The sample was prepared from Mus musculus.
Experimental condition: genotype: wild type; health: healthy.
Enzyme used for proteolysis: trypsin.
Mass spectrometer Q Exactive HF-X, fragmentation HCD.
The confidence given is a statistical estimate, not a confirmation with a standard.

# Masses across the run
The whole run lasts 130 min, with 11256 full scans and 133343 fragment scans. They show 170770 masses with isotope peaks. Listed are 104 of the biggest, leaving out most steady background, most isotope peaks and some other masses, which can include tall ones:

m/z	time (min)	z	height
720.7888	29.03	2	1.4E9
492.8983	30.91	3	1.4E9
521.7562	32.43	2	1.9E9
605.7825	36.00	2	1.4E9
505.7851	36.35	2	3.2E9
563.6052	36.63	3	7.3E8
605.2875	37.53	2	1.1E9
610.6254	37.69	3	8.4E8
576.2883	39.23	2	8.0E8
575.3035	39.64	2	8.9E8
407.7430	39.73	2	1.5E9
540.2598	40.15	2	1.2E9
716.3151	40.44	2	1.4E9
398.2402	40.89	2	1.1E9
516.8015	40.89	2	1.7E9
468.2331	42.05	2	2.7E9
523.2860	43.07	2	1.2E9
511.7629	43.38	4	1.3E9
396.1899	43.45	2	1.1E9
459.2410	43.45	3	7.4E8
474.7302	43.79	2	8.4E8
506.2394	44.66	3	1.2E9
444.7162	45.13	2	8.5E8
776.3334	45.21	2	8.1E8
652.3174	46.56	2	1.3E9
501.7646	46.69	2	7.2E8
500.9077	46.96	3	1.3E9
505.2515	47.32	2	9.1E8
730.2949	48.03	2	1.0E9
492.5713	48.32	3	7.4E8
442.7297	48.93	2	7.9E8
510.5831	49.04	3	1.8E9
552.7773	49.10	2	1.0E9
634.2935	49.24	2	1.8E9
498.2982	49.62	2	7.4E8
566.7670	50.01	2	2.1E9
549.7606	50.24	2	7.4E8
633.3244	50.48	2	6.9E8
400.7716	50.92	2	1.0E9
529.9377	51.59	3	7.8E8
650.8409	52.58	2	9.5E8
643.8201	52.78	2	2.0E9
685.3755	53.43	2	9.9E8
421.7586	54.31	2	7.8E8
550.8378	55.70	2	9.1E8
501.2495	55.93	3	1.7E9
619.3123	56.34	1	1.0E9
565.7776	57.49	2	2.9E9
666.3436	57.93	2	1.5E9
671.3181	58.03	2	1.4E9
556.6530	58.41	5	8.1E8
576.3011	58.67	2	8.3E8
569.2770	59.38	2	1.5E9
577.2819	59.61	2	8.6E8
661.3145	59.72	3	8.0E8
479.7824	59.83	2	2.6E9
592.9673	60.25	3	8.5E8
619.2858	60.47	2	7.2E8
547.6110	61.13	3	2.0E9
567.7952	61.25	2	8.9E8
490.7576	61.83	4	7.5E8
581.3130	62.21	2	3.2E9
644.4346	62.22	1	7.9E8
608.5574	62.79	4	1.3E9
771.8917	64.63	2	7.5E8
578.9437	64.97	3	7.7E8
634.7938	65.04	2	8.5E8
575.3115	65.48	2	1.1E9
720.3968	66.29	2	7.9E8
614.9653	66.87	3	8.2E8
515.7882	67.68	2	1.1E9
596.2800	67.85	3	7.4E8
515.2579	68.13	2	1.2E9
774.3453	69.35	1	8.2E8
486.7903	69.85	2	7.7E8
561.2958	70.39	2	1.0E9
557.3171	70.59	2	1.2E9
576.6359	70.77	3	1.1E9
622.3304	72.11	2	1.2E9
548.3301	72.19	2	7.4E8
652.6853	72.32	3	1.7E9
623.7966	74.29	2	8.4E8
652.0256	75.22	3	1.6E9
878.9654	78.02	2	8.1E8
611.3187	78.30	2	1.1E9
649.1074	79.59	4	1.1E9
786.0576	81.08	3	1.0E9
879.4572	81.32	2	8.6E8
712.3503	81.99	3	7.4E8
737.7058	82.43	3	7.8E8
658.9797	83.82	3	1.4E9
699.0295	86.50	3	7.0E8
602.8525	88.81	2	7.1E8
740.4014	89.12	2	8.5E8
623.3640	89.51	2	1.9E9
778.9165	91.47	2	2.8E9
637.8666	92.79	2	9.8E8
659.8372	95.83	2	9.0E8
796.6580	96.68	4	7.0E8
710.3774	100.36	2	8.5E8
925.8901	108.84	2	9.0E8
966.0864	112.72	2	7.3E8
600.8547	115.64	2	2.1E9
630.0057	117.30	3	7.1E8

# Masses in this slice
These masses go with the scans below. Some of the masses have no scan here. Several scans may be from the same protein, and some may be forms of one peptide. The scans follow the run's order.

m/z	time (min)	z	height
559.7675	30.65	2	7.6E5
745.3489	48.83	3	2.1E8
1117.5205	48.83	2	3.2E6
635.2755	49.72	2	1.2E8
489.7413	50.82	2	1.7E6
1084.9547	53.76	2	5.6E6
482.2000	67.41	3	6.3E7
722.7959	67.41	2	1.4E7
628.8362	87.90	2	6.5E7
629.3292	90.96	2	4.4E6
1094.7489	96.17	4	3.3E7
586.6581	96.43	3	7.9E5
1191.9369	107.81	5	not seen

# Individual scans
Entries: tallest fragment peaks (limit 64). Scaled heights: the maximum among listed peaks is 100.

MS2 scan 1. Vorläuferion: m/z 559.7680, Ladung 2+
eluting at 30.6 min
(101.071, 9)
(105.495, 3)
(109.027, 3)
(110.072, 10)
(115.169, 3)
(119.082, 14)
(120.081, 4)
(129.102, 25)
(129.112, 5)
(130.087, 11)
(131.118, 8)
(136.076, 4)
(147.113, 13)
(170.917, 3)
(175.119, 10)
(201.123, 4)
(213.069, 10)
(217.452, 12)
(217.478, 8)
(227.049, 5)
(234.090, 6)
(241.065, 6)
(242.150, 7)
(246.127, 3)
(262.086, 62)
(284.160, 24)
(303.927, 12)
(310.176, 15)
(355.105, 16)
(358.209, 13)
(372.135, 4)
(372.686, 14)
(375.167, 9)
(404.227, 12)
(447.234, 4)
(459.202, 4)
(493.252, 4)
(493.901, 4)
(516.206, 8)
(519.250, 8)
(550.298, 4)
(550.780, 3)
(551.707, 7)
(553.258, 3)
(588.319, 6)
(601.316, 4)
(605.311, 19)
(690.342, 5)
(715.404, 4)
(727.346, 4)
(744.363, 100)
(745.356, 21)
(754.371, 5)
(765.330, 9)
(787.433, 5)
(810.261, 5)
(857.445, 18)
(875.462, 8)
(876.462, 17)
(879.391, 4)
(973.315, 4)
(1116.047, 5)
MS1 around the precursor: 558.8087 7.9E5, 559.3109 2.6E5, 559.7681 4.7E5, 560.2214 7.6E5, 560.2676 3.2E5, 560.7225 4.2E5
Assigned peaks: 101.071 [imm(Q)] | 129.112 [imm(R)] | 175.119 [y(1)+] | 234.090 [a(2)+] | 262.086 [b(2)+] | 372.686 [y(6)++] | 375.167 [b(3)+] | 404.227 [y(3)+] | 519.250 [y(4)+] | 727.346 [y(6)-NH3+] | 744.363 [y(6)+] | 857.445 [y(7)+]
Putative peptide: TC(+57.02)IPQN(+0.98)QTR (prob. 0.98)
From: Mucin-2 (Muc2, Q80Z19)

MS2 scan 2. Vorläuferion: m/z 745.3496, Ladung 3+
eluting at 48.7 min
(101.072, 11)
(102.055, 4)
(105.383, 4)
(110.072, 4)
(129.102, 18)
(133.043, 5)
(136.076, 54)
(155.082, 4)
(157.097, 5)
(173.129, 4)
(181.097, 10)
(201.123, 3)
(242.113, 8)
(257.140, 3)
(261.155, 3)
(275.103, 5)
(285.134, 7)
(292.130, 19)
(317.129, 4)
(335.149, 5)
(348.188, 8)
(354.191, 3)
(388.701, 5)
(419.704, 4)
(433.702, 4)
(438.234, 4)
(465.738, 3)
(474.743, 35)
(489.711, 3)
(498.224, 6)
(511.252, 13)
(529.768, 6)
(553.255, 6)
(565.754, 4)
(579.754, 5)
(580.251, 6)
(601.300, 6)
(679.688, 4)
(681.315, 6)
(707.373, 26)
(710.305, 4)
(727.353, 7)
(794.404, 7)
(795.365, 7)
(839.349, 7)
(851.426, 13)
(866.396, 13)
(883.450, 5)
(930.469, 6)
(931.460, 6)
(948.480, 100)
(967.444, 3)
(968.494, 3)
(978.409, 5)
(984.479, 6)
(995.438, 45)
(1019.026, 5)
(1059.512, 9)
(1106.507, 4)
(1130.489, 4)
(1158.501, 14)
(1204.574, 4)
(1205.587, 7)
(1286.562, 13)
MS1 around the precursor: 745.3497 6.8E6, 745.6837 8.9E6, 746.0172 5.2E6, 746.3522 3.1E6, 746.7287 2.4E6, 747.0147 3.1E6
Assigned peaks: 101.072 [imm(Q)] | 102.055 [imm(E)] | 110.072 [imm(H)] | 129.102 [a(2)+] | 133.043 [imm(C(cam))] | 136.076 [imm(Y)] | 155.082 [PG internal] | 157.097 [b(2)+] | 242.113 [PGS internal] | 261.155 [y(2)+] | 292.130 [YQ internal] | 317.129 [b(3)+] | 348.188 [y(3)+] | 354.191 [y(6)++] | 388.701 [y(7)-H2O++] | 433.702 [b(8)++] | 438.234 [PGSPV internal] | 465.738 [y(9)-H2O++] | 474.743 [y(9)++] | 489.711 [b(9)-NH3++] | 498.224 [b(9)++] | 511.252 [y(4)+] | 529.768 [y(10)-H2O++] | 553.255 [b(5)+] | 579.754 [b(10)++] | 580.251 [b(10)++ M+1] | 601.300 [PGSPVY internal] | 681.315 [b(6)+] | 707.373 [y(6)+] | 794.404 [y(7)+] | 795.365 [b(7)+] | 851.426 [y(8)+] | 866.396 [b(8)+] | 930.469 [y(9)-H2O+] | 931.460 [y(9)-NH3+] | 948.480 [y(9)+] | 967.444 [a(9)+] | 978.409 [b(9)-NH3+] | 995.438 [b(9)+] | 1059.512 [y(10)-NH3+] | 1158.501 [b(10)+] | 1286.562 [b(11)+]
Putative peptide: GVC(+57.02)VHQNAEYQPGSPVYSNK (prob. 0.99)
From: Mucin-2 (Muc2, Q80Z19)

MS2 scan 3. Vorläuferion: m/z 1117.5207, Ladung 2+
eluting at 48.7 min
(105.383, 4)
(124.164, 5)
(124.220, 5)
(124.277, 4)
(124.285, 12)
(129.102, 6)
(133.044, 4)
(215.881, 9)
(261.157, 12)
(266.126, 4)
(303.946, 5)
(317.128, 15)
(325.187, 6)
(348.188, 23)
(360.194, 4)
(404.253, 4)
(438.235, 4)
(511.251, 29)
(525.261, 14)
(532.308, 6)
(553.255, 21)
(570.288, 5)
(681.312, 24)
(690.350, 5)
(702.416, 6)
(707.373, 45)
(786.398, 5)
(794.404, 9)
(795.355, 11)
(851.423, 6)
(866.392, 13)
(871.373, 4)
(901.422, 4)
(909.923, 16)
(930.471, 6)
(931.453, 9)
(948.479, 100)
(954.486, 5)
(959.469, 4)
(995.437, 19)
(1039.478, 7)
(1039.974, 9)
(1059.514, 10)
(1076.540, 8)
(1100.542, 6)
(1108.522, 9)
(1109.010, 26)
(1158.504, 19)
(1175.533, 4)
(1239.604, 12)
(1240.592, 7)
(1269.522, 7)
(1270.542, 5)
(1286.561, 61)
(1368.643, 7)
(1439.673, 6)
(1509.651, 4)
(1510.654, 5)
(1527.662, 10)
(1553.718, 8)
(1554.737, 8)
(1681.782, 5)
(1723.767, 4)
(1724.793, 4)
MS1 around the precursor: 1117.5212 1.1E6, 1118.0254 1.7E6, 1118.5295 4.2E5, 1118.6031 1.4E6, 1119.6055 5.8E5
Same neutral mass as scan 2, at another charge and at about the same time. Shared peaks include scan 2's b(11)+, y(2)+, y(3)+, y(4)+, y(6)+, y(7)+, y(8)+ and y(9)+.
Assigned peaks: 129.102 [a(2)+] | 133.044 [imm(C(cam))] | 261.157 [y(2)+] | 266.126 [HQ internal] | 317.128 [b(3)+] | 348.188 [y(3)+] | 360.194 [PVY internal] | 438.235 [PGSPV internal] | 511.251 [y(4)+] | 525.261 [a(5)+] | 553.255 [b(5)+] | 681.312 [b(6)+] | 690.350 [y(6)-NH3+] | 707.373 [y(6)+] | 794.404 [y(7)+] | 795.355 [b(7)+] | 851.423 [y(8)+] | 866.392 [b(8)+] | 901.422 [y(16)-NH3++] | 909.923 [y(16)++] | 930.471 [y(9)-H2O+] | 931.453 [y(9)-NH3+] | 948.479 [y(9)+] | 959.469 [y(17)++] | 995.437 [b(9)+] | 1039.478 [y(18)++] | 1039.974 [y(18)++ M+1] | 1059.514 [y(10)-NH3+] | 1076.540 [y(10)+] | 1108.522 [p-H2O++] | 1109.010 [p-NH3++] | 1158.504 [b(10)+] | 1239.604 [y(11)+] | 1269.522 [b(11)-NH3+] | 1286.561 [b(11)+] | 1368.643 [y(12)+] | 1439.673 [y(13)+] | 1509.651 [b(14)-H2O+] | 1510.654 [b(14)-NH3+] | 1527.662 [b(14)+] | 1553.718 [y(14)+] | 1681.782 [y(15)+] | 1723.767 [b(16)+]
Putative peptide: GVC(+57.02)VHQNAEYQPGSPVYSNK (prob. 0.99)
From: Mucin-2 (Muc2, Q80Z19)

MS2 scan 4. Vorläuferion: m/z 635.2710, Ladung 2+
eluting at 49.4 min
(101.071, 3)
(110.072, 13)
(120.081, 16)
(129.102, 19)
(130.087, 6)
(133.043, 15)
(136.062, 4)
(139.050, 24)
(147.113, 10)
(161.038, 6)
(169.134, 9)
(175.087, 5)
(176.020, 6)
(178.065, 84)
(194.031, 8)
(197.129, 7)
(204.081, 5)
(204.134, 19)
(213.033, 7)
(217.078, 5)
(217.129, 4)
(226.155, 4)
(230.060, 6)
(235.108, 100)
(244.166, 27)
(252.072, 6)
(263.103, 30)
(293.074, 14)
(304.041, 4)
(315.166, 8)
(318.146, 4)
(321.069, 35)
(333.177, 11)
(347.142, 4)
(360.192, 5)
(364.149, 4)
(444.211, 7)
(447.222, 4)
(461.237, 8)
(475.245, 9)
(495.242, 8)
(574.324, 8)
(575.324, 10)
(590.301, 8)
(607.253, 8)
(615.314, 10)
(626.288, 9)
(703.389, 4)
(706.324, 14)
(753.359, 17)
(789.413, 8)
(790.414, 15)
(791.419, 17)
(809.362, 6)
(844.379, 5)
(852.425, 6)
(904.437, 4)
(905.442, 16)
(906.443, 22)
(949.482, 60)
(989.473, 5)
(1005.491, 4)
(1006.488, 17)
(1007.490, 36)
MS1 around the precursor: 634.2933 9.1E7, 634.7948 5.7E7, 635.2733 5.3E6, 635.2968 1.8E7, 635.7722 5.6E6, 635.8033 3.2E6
Assigned peaks: 129.102 [y(1)-H2O+] | 130.087 [y(1)-NH3+] | 133.043 [a(1)+] | 147.113 [y(1)+] | 226.155 [y(2)-H2O+] | 244.166 [y(2)+] | 293.074 [a(2)+] | 321.069 [b(2)+] | 360.192 [PVY internal] | 447.222 [PVYS internal] | 475.245 [y(8)++] | 590.301 [y(5)+] | 607.253 [PVYSC(+57.02) internal] | 706.324 [PVYSC(+57.02)V internal] | 753.359 [y(6)+] | 852.425 [y(7)+] | 949.482 [y(8)+]
Putative peptide: C(+57.02)C(+57.02)PVYSC(+57.02)VPK (prob. 0.90)
From: Mucin-2 (Muc2, Q80Z19)
Looks chimeric with: DFTDSQLQEGK/2 at m/z 634.29, with 204.134 [y(2)+] | 263.103 [b(2)+] | 333.177 [y(3)+] | 364.149 [b(3)+] | 461.237 [y(4)+] | 574.324 [y(5)+] | 789.413 [y(7)+] | 904.437 [y(8)+] | 1005.491 [y(9)+]

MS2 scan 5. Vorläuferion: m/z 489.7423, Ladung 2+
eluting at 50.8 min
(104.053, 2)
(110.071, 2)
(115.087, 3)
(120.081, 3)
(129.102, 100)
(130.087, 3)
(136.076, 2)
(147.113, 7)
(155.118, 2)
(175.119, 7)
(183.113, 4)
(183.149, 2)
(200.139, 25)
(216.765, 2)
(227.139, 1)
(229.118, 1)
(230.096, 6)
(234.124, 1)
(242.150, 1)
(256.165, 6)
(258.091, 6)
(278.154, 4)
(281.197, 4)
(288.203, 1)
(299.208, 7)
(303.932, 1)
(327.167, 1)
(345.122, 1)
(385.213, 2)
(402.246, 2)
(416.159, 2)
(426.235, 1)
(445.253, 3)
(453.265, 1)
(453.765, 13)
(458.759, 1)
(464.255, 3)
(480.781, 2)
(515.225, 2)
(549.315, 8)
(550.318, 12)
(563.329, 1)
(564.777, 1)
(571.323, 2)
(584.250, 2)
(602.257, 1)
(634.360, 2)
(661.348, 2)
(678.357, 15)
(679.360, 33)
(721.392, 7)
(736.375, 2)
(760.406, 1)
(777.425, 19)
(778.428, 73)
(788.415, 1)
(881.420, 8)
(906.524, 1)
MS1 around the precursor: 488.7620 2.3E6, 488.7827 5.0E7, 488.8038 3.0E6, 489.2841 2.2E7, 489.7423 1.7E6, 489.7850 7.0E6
Assigned peaks: 104.053 [imm(M)] | 129.102 [y(1)-H2O+] | 130.087 [y(1)-NH3+] | 147.113 [y(1)+] | 230.096 [a(2)+] | 258.091 [b(2)+] | 278.154 [y(2)+] | 345.122 [b(3)+] | 416.159 [b(4)+] | 464.255 [y(4)+] | 515.225 [b(5)+] | 563.329 [y(5)+] | 584.250 [b(6)-H2O+] | 602.257 [b(6)+] | 634.360 [y(6)+] | 721.392 [y(7)+] | 881.420 [y(8)+]
Putative peptide: PC(+57.02)SAVSVMK (prob. 0.90)
From: Mucin-2 (Muc2, Q80Z19)

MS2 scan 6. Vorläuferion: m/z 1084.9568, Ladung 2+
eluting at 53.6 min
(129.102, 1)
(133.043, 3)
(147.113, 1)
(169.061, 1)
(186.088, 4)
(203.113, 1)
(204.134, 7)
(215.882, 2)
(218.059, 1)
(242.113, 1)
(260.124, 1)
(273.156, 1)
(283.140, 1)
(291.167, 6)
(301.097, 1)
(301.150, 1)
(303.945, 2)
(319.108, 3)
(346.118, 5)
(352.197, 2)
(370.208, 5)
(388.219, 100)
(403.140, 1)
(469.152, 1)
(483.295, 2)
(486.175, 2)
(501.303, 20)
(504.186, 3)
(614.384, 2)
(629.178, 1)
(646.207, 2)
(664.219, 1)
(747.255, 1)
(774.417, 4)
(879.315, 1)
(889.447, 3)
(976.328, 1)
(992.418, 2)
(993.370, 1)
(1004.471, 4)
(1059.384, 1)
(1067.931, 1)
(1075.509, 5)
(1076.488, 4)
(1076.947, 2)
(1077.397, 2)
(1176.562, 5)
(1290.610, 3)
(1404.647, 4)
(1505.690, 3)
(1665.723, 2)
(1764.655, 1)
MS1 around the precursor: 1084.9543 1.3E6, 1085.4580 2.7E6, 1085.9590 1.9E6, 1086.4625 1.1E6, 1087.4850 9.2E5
Assigned peaks: 129.102 [y(1)-H2O+] | 133.043 [imm(C(cam))] | 147.113 [y(1)+] | 169.061 [b(2)-NH3+] | 186.088 [b(2)+] | 204.134 [y(2)+] | 218.059 [C(+57.02)G internal] | 242.113 [PSG internal] | 273.156 [y(3)-H2O+] | 291.167 [y(3)+] | 301.097 [C(+57.02)GT-H2O internal] | 319.108 [C(+57.02)GT internal] | 346.118 [b(3)+] | 370.208 [y(4)-H2O+] | 388.219 [y(4)+] | 403.140 [b(4)+] | 483.295 [y(5)-H2O+] | 486.175 [b(5)-H2O+] | 501.303 [y(5)+] | 504.186 [b(5)+] | 614.384 [y(6)+] | 646.207 [b(6)-H2O+] | 664.219 [b(6)+] | 747.255 [b(7)-H2O+] | 774.417 [y(7)+] | 879.315 [b(8)+] | 889.447 [y(8)+] | 976.328 [b(9)-NH3+] | 992.418 [y(18)++] | 1004.471 [y(9)+] | 1075.509 [y(10)+] | 1176.562 [y(11)+] | 1290.610 [y(12)+] | 1404.647 [y(13)+] | 1505.690 [y(14)+] | 1665.723 [y(15)+] | 1764.655 [b(16)-NH3+]
Putative peptide: GQC(+57.02)GTC(+57.02)TNNTADDC(+57.02)ILPSGK (prob. 0.99)
From: Mucin-2 (Muc2, Q80Z19)

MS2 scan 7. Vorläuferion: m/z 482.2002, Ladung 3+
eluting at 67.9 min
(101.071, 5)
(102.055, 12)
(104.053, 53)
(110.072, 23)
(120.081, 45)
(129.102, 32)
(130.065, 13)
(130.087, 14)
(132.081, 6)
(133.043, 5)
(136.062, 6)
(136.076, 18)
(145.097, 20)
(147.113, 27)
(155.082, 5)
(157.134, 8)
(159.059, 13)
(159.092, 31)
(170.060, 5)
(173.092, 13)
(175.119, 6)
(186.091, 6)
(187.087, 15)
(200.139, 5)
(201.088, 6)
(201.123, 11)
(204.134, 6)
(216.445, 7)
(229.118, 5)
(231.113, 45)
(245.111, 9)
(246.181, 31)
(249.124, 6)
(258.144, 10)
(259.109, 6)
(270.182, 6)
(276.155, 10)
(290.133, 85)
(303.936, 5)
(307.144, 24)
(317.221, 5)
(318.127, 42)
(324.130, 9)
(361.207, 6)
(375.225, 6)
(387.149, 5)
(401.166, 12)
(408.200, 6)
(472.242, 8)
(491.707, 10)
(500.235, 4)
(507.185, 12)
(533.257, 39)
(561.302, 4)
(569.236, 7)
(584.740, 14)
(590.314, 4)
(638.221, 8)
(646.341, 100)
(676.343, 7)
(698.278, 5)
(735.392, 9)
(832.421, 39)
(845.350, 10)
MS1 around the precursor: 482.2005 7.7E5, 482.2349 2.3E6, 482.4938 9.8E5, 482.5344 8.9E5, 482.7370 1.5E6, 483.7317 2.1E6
Assigned peaks: 102.055 [a(1)+] | 110.072 [imm(H)] | 120.081 [imm(F)] | 129.102 [y(1)-H2O+] | 130.087 [y(1)-NH3+] | 133.043 [imm(C(cam))] | 147.113 [y(1)+] | 249.124 [a(2)+] | 259.109 [b(2)-H2O+] | 307.144 [y(2)+] | 491.707 [y(7)++] | 569.236 [y(4)+] | 584.740 [y(9)++] | 698.278 [y(5)+] | 845.350 [y(6)+]
Putative peptide: EFGEHFEFDC(+57.02)K (prob. 0.99)
From: Mucin-2 (Muc2, Q80Z19)
Looks chimeric with: MWLGDDVK/2 at m/z 482.23, with 246.181 [y(2)+] | 318.127 [b(2)+] | 361.207 [y(3)+] | 533.257 [y(5)+] | 646.341 [y(6)+] | 832.421 [y(7)+]

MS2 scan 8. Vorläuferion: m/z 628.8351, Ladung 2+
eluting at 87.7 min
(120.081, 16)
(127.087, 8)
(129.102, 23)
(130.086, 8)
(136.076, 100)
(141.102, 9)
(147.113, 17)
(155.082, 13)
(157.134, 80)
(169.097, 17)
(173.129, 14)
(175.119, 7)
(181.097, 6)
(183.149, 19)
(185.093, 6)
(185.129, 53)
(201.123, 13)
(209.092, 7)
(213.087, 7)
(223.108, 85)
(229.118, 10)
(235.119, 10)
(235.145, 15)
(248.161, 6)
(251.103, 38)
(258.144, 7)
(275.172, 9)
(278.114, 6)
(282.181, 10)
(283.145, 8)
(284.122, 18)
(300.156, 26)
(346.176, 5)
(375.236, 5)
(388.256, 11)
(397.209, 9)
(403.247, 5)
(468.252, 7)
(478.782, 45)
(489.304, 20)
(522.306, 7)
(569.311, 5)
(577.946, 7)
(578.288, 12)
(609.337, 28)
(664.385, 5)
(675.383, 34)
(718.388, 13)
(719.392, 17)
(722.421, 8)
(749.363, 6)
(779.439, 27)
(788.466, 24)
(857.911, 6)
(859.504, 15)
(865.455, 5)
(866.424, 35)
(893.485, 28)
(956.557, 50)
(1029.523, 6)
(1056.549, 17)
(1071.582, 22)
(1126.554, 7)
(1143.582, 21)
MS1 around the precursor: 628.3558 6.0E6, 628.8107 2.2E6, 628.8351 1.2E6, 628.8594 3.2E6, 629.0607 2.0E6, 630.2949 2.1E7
Assigned peaks: 120.081 [imm(F)] | 136.076 [imm(Y)] | 173.129 [a(2)+] | 175.119 [y(1)+] | 201.123 [b(2)+] | 258.144 [GLS internal] | 346.176 [b(3)-H2O+] | 375.236 [y(3)+] | 522.306 [y(4)+] | 609.337 [y(5)+] | 722.421 [y(6)+] | 779.439 [y(7)+] | 893.485 [y(8)+] | 1056.549 [y(9)+] | 1126.554 [y(10)-NH3+] | 1143.582 [y(10)+]
Putative peptide: ISYNGLSFSIR (prob. 0.99)
From: Mucin-2 (Muc2, Q80Z19)
Looks chimeric with: ALDPALWTIQK/2 at m/z 628.36, with 147.113 [y(1)+] | 185.129 [b(2)+] | 275.172 [y(2)+] | 300.156 [b(3)+] | 388.256 [y(3)+] | 397.209 [b(4)+] | 489.304 [y(4)+] | 675.383 [y(5)+] | 788.466 [y(6)+] | 859.504 [y(7)+] | 956.557 [y(8)+] | 1071.582 [y(9)+]

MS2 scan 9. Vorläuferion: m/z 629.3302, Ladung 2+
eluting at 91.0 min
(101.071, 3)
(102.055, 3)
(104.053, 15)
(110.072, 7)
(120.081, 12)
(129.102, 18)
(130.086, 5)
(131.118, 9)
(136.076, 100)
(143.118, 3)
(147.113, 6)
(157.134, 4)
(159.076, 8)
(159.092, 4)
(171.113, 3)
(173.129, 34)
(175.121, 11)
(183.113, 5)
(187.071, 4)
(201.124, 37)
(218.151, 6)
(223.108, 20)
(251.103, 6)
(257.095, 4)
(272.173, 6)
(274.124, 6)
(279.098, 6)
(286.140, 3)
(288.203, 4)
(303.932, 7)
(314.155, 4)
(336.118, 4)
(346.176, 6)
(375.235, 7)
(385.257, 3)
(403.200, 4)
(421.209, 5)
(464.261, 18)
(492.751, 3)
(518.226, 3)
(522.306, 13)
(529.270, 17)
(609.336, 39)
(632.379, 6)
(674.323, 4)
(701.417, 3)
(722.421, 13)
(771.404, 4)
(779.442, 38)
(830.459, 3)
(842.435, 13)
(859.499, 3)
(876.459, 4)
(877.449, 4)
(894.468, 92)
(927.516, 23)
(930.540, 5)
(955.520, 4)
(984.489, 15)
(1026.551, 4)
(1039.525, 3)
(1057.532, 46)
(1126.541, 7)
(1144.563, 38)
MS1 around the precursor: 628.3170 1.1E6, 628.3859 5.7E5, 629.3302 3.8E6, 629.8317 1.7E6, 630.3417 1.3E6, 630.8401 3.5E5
Compared with scan 8, this peptide measures about 0.99 Da heavier. Recurring here: scan 8's b(2)+, y(1)+, y(3)+, y(4)+, y(5)+, y(6)+ and y(7)+. Shifted by that mass: scan 8's y(8)+ to 894.468, y(9)+ to 1057.532, y(10)+ to 1144.563.
Assigned peaks: 120.081 [imm(F)] | 136.076 [imm(Y)] | 143.118 [GL-CO internal] | 171.113 [GL internal] | 173.129 [a(2)+] | 175.121 [y(1)+] | 183.113 [b(2)-H2O+] | 201.124 [b(2)+] | 223.108 [SY-CO internal] | 251.103 [SY internal] | 279.098 [YN(+0.98) internal] | 286.140 [N(+0.98)GL internal] | 288.203 [y(2)+] | 336.118 [YN(+0.98)G internal] | 346.176 [b(3)-H2O+] | 375.235 [y(3)+] | 518.226 [b(5)-H2O+] | 522.306 [y(4)+] | 529.270 [y(9)++] | 609.336 [y(5)+] | 722.421 [y(6)+] | 779.442 [y(7)+] | 876.459 [y(8)-H2O+] | 877.449 [y(8)-NH3+] | 894.468 [y(8)+] | 1039.525 [y(9)-H2O+] | 1057.532 [y(9)+] | 1144.563 [y(10)+]
Putative peptide: ISYN(+0.98)GLSFSIR (prob. 0.99)
From: Mucin-2 (Muc2, Q80Z19)

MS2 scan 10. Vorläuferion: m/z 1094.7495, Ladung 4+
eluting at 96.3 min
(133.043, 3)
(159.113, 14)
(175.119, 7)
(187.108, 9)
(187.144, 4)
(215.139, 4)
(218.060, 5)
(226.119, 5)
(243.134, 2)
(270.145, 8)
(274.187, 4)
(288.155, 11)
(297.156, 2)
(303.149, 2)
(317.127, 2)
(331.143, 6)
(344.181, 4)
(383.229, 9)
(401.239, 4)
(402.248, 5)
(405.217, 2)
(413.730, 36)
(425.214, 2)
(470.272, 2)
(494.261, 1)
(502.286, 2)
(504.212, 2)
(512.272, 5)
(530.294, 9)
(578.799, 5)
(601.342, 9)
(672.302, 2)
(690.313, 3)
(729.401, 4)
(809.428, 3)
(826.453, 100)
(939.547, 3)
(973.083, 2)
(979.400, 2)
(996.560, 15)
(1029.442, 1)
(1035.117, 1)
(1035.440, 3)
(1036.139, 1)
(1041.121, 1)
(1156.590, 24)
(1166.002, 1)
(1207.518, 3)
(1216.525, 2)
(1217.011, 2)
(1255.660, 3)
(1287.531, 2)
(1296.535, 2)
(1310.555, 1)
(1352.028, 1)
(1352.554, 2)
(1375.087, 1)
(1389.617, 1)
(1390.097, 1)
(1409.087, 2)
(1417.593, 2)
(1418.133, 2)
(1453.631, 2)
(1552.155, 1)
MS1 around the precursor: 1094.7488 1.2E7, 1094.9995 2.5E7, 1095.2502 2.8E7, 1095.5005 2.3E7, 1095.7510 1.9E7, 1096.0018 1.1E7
Assigned peaks: 133.043 [imm(C(cam))] | 159.113 [a(2)+] | 175.119 [y(1)+] | 187.108 [b(2)+] | 187.144 [TL-CO internal] | 215.139 [TL internal] | 218.060 [C(+57.02)G internal] | 226.119 [PQ internal] | 243.134 [LE internal] | 270.145 [b(3)-H2O+] | 274.187 [y(2)+] | 288.155 [b(3)+] | 297.156 [PQA internal] | 317.127 [VC(+57.02)G internal] | 331.143 [C(+57.02)GL internal] | 344.181 [TLE internal] | 383.229 [b(4)-H2O+] | 401.239 [b(4)+] | 402.248 [y(3)+] | 405.217 [y(7)-NH3++] | 413.730 [y(7)++] | 425.214 [PQAQ internal] | 470.272 [y(8)++] | 504.212 [TLEC(+57.02) internal] | 512.272 [b(5)-H2O+] | 578.799 [y(10)++] | 601.342 [y(5)+] | 672.302 [b(18)+++] | 690.313 [b(6)+] | 729.401 [y(6)+] | 809.428 [y(7)-NH3+] | 826.453 [y(7)+] | 996.560 [y(9)+] | 1156.590 [y(10)+] | 1216.525 [b(32)+++] | 1255.660 [y(11)+] | 1552.155 [b(27)-H2O++]
Putative peptide: SVTLEC(+57.02)PDGSELSHTYTHIESC(+57.02)LC(+57.02)QDTVC(+57.02)GLPQAQQVR (prob. 0.90)
From: Mucin-2 (Muc2, Q80Z19)

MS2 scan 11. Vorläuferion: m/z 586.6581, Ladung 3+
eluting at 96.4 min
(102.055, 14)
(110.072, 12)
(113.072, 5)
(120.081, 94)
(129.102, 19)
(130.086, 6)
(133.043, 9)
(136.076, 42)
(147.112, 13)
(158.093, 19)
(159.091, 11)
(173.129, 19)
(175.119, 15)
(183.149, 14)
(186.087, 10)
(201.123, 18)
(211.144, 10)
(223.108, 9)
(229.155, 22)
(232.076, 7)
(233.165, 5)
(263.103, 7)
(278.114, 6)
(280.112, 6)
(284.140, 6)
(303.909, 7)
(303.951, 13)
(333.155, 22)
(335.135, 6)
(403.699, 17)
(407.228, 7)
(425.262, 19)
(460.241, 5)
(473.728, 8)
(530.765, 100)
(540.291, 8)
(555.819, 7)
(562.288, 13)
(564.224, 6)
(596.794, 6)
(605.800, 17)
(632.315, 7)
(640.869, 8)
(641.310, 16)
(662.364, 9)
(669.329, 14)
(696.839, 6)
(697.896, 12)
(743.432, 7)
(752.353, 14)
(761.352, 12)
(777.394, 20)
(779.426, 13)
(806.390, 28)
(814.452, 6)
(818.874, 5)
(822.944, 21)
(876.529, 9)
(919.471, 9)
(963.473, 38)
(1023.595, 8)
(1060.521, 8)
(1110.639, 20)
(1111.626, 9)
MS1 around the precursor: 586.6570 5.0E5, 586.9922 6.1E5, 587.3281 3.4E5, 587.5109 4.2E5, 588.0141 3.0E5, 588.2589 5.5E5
Compared with scan 8, this peptide measures about 501.30 Da heavier. Shared peaks include scan 8's b(2)+. Shifted by that mass: scan 8's y(3)+ to 876.529 (y(7)+ here), y(4)+ to 1023.595 (y(8)+ here), y(5)+ to 1110.639 (y(9)+ here).
Assigned peaks: 120.081 [imm(F)] | 129.102 [y(1)-H2O+] | 130.086 [y(1)-NH3+] | 136.076 [imm(Y)] | 147.112 [y(1)+] | 173.129 [a(2)+] | 201.123 [b(2)+] | 335.135 [YNG internal] | 407.228 [y(3)+] | 555.819 [y(9)++] | 640.869 [y(11)++] | 697.896 [y(12)++] | 779.426 [y(13)++] | 822.944 [y(14)++] | 876.529 [y(7)+] | 1023.595 [y(8)+] | 1110.639 [y(9)+]
Putative peptide: ISYNGLSFSIRLPYK (prob. 0.99)
From: Mucin-2 (Muc2, Q80Z19)

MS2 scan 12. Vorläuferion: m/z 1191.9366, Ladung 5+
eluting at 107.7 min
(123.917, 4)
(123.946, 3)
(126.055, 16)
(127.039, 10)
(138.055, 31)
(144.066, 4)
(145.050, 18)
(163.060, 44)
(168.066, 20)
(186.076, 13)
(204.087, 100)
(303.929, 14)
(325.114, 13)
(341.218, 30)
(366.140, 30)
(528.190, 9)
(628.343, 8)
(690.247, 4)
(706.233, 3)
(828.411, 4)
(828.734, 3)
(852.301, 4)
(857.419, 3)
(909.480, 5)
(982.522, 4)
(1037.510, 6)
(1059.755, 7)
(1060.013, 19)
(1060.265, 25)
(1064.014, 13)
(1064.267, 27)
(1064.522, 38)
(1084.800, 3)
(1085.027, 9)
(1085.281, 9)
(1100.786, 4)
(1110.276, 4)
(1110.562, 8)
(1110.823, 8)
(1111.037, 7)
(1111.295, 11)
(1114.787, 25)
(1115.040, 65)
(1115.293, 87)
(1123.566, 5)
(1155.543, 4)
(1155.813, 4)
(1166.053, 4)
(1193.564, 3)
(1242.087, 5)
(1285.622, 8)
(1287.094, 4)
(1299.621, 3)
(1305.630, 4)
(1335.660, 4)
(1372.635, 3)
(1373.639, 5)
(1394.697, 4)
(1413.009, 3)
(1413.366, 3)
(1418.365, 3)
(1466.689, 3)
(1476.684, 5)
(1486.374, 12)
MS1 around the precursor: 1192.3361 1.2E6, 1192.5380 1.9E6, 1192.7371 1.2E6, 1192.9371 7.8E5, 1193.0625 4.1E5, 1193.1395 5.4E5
Assigned peaks: -
Putative peptide: none found

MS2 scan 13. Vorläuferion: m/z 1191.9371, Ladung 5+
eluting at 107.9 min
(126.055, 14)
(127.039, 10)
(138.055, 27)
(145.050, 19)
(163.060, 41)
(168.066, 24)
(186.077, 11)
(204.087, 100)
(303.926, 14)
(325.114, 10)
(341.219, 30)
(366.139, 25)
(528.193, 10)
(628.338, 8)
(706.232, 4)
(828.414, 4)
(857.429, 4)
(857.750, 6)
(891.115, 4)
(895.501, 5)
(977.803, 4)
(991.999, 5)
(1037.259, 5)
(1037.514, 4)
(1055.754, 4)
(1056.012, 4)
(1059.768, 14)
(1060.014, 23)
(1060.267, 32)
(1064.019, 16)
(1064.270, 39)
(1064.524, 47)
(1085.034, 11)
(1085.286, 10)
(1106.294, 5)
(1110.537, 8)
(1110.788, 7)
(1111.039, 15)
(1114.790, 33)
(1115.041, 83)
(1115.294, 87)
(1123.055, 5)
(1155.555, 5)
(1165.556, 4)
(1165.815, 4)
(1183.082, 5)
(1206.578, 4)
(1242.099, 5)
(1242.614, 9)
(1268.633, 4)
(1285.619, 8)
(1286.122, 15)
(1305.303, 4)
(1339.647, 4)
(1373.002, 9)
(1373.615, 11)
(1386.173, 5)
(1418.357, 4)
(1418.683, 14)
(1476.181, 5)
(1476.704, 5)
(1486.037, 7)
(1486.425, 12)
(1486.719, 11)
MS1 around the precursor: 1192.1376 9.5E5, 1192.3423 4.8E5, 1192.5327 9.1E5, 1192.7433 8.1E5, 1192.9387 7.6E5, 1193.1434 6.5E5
Assigned peaks: -
Putative peptide: unknown

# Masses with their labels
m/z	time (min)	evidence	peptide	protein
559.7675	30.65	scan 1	TC(+57.02)IPQN(+0.98)QTR	Muc2
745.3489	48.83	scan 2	GVC(+57.02)VHQNAEYQPGSPVYSNK	Muc2
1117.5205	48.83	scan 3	GVC(+57.02)VHQNAEYQPGSPVYSNK	Muc2
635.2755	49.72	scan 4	C(+57.02)C(+57.02)PVYSC(+57.02)VPK	Muc2
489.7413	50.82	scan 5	PC(+57.02)SAVSVMK	Muc2
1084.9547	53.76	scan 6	GQC(+57.02)GTC(+57.02)TNNTADDC(+57.02)ILPSGK	Muc2
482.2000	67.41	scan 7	EFGEHFEFDC(+57.02)K	Muc2
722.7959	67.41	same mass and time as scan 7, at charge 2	EFGEHFEFDC(+57.02)K	Muc2
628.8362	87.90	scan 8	ISYNGLSFSIR	Muc2
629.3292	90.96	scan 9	ISYN(+0.98)GLSFSIR	Muc2
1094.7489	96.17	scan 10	SVTLEC(+57.02)PDGSELSHTYTHIESC(+57.02)LC(+57.02)QDTVC(+57.02)GLPQAQQVR	Muc2
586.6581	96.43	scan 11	ISYNGLSFSIRLPYK	Muc2
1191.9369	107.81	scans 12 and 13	unassigned	-

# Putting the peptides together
- Scans 1, 2, 3, 4, 5, 6, 7, 8, 9, 10 and 11: 9 peptides of Mucin-2 (Muc2, Q80Z19). These scans cover residues 3999-4013, 4021-4040, 4222-4232, 4310-4339, 4460-4468, 4470-4478 and 4527-4564 of its 4576 residues.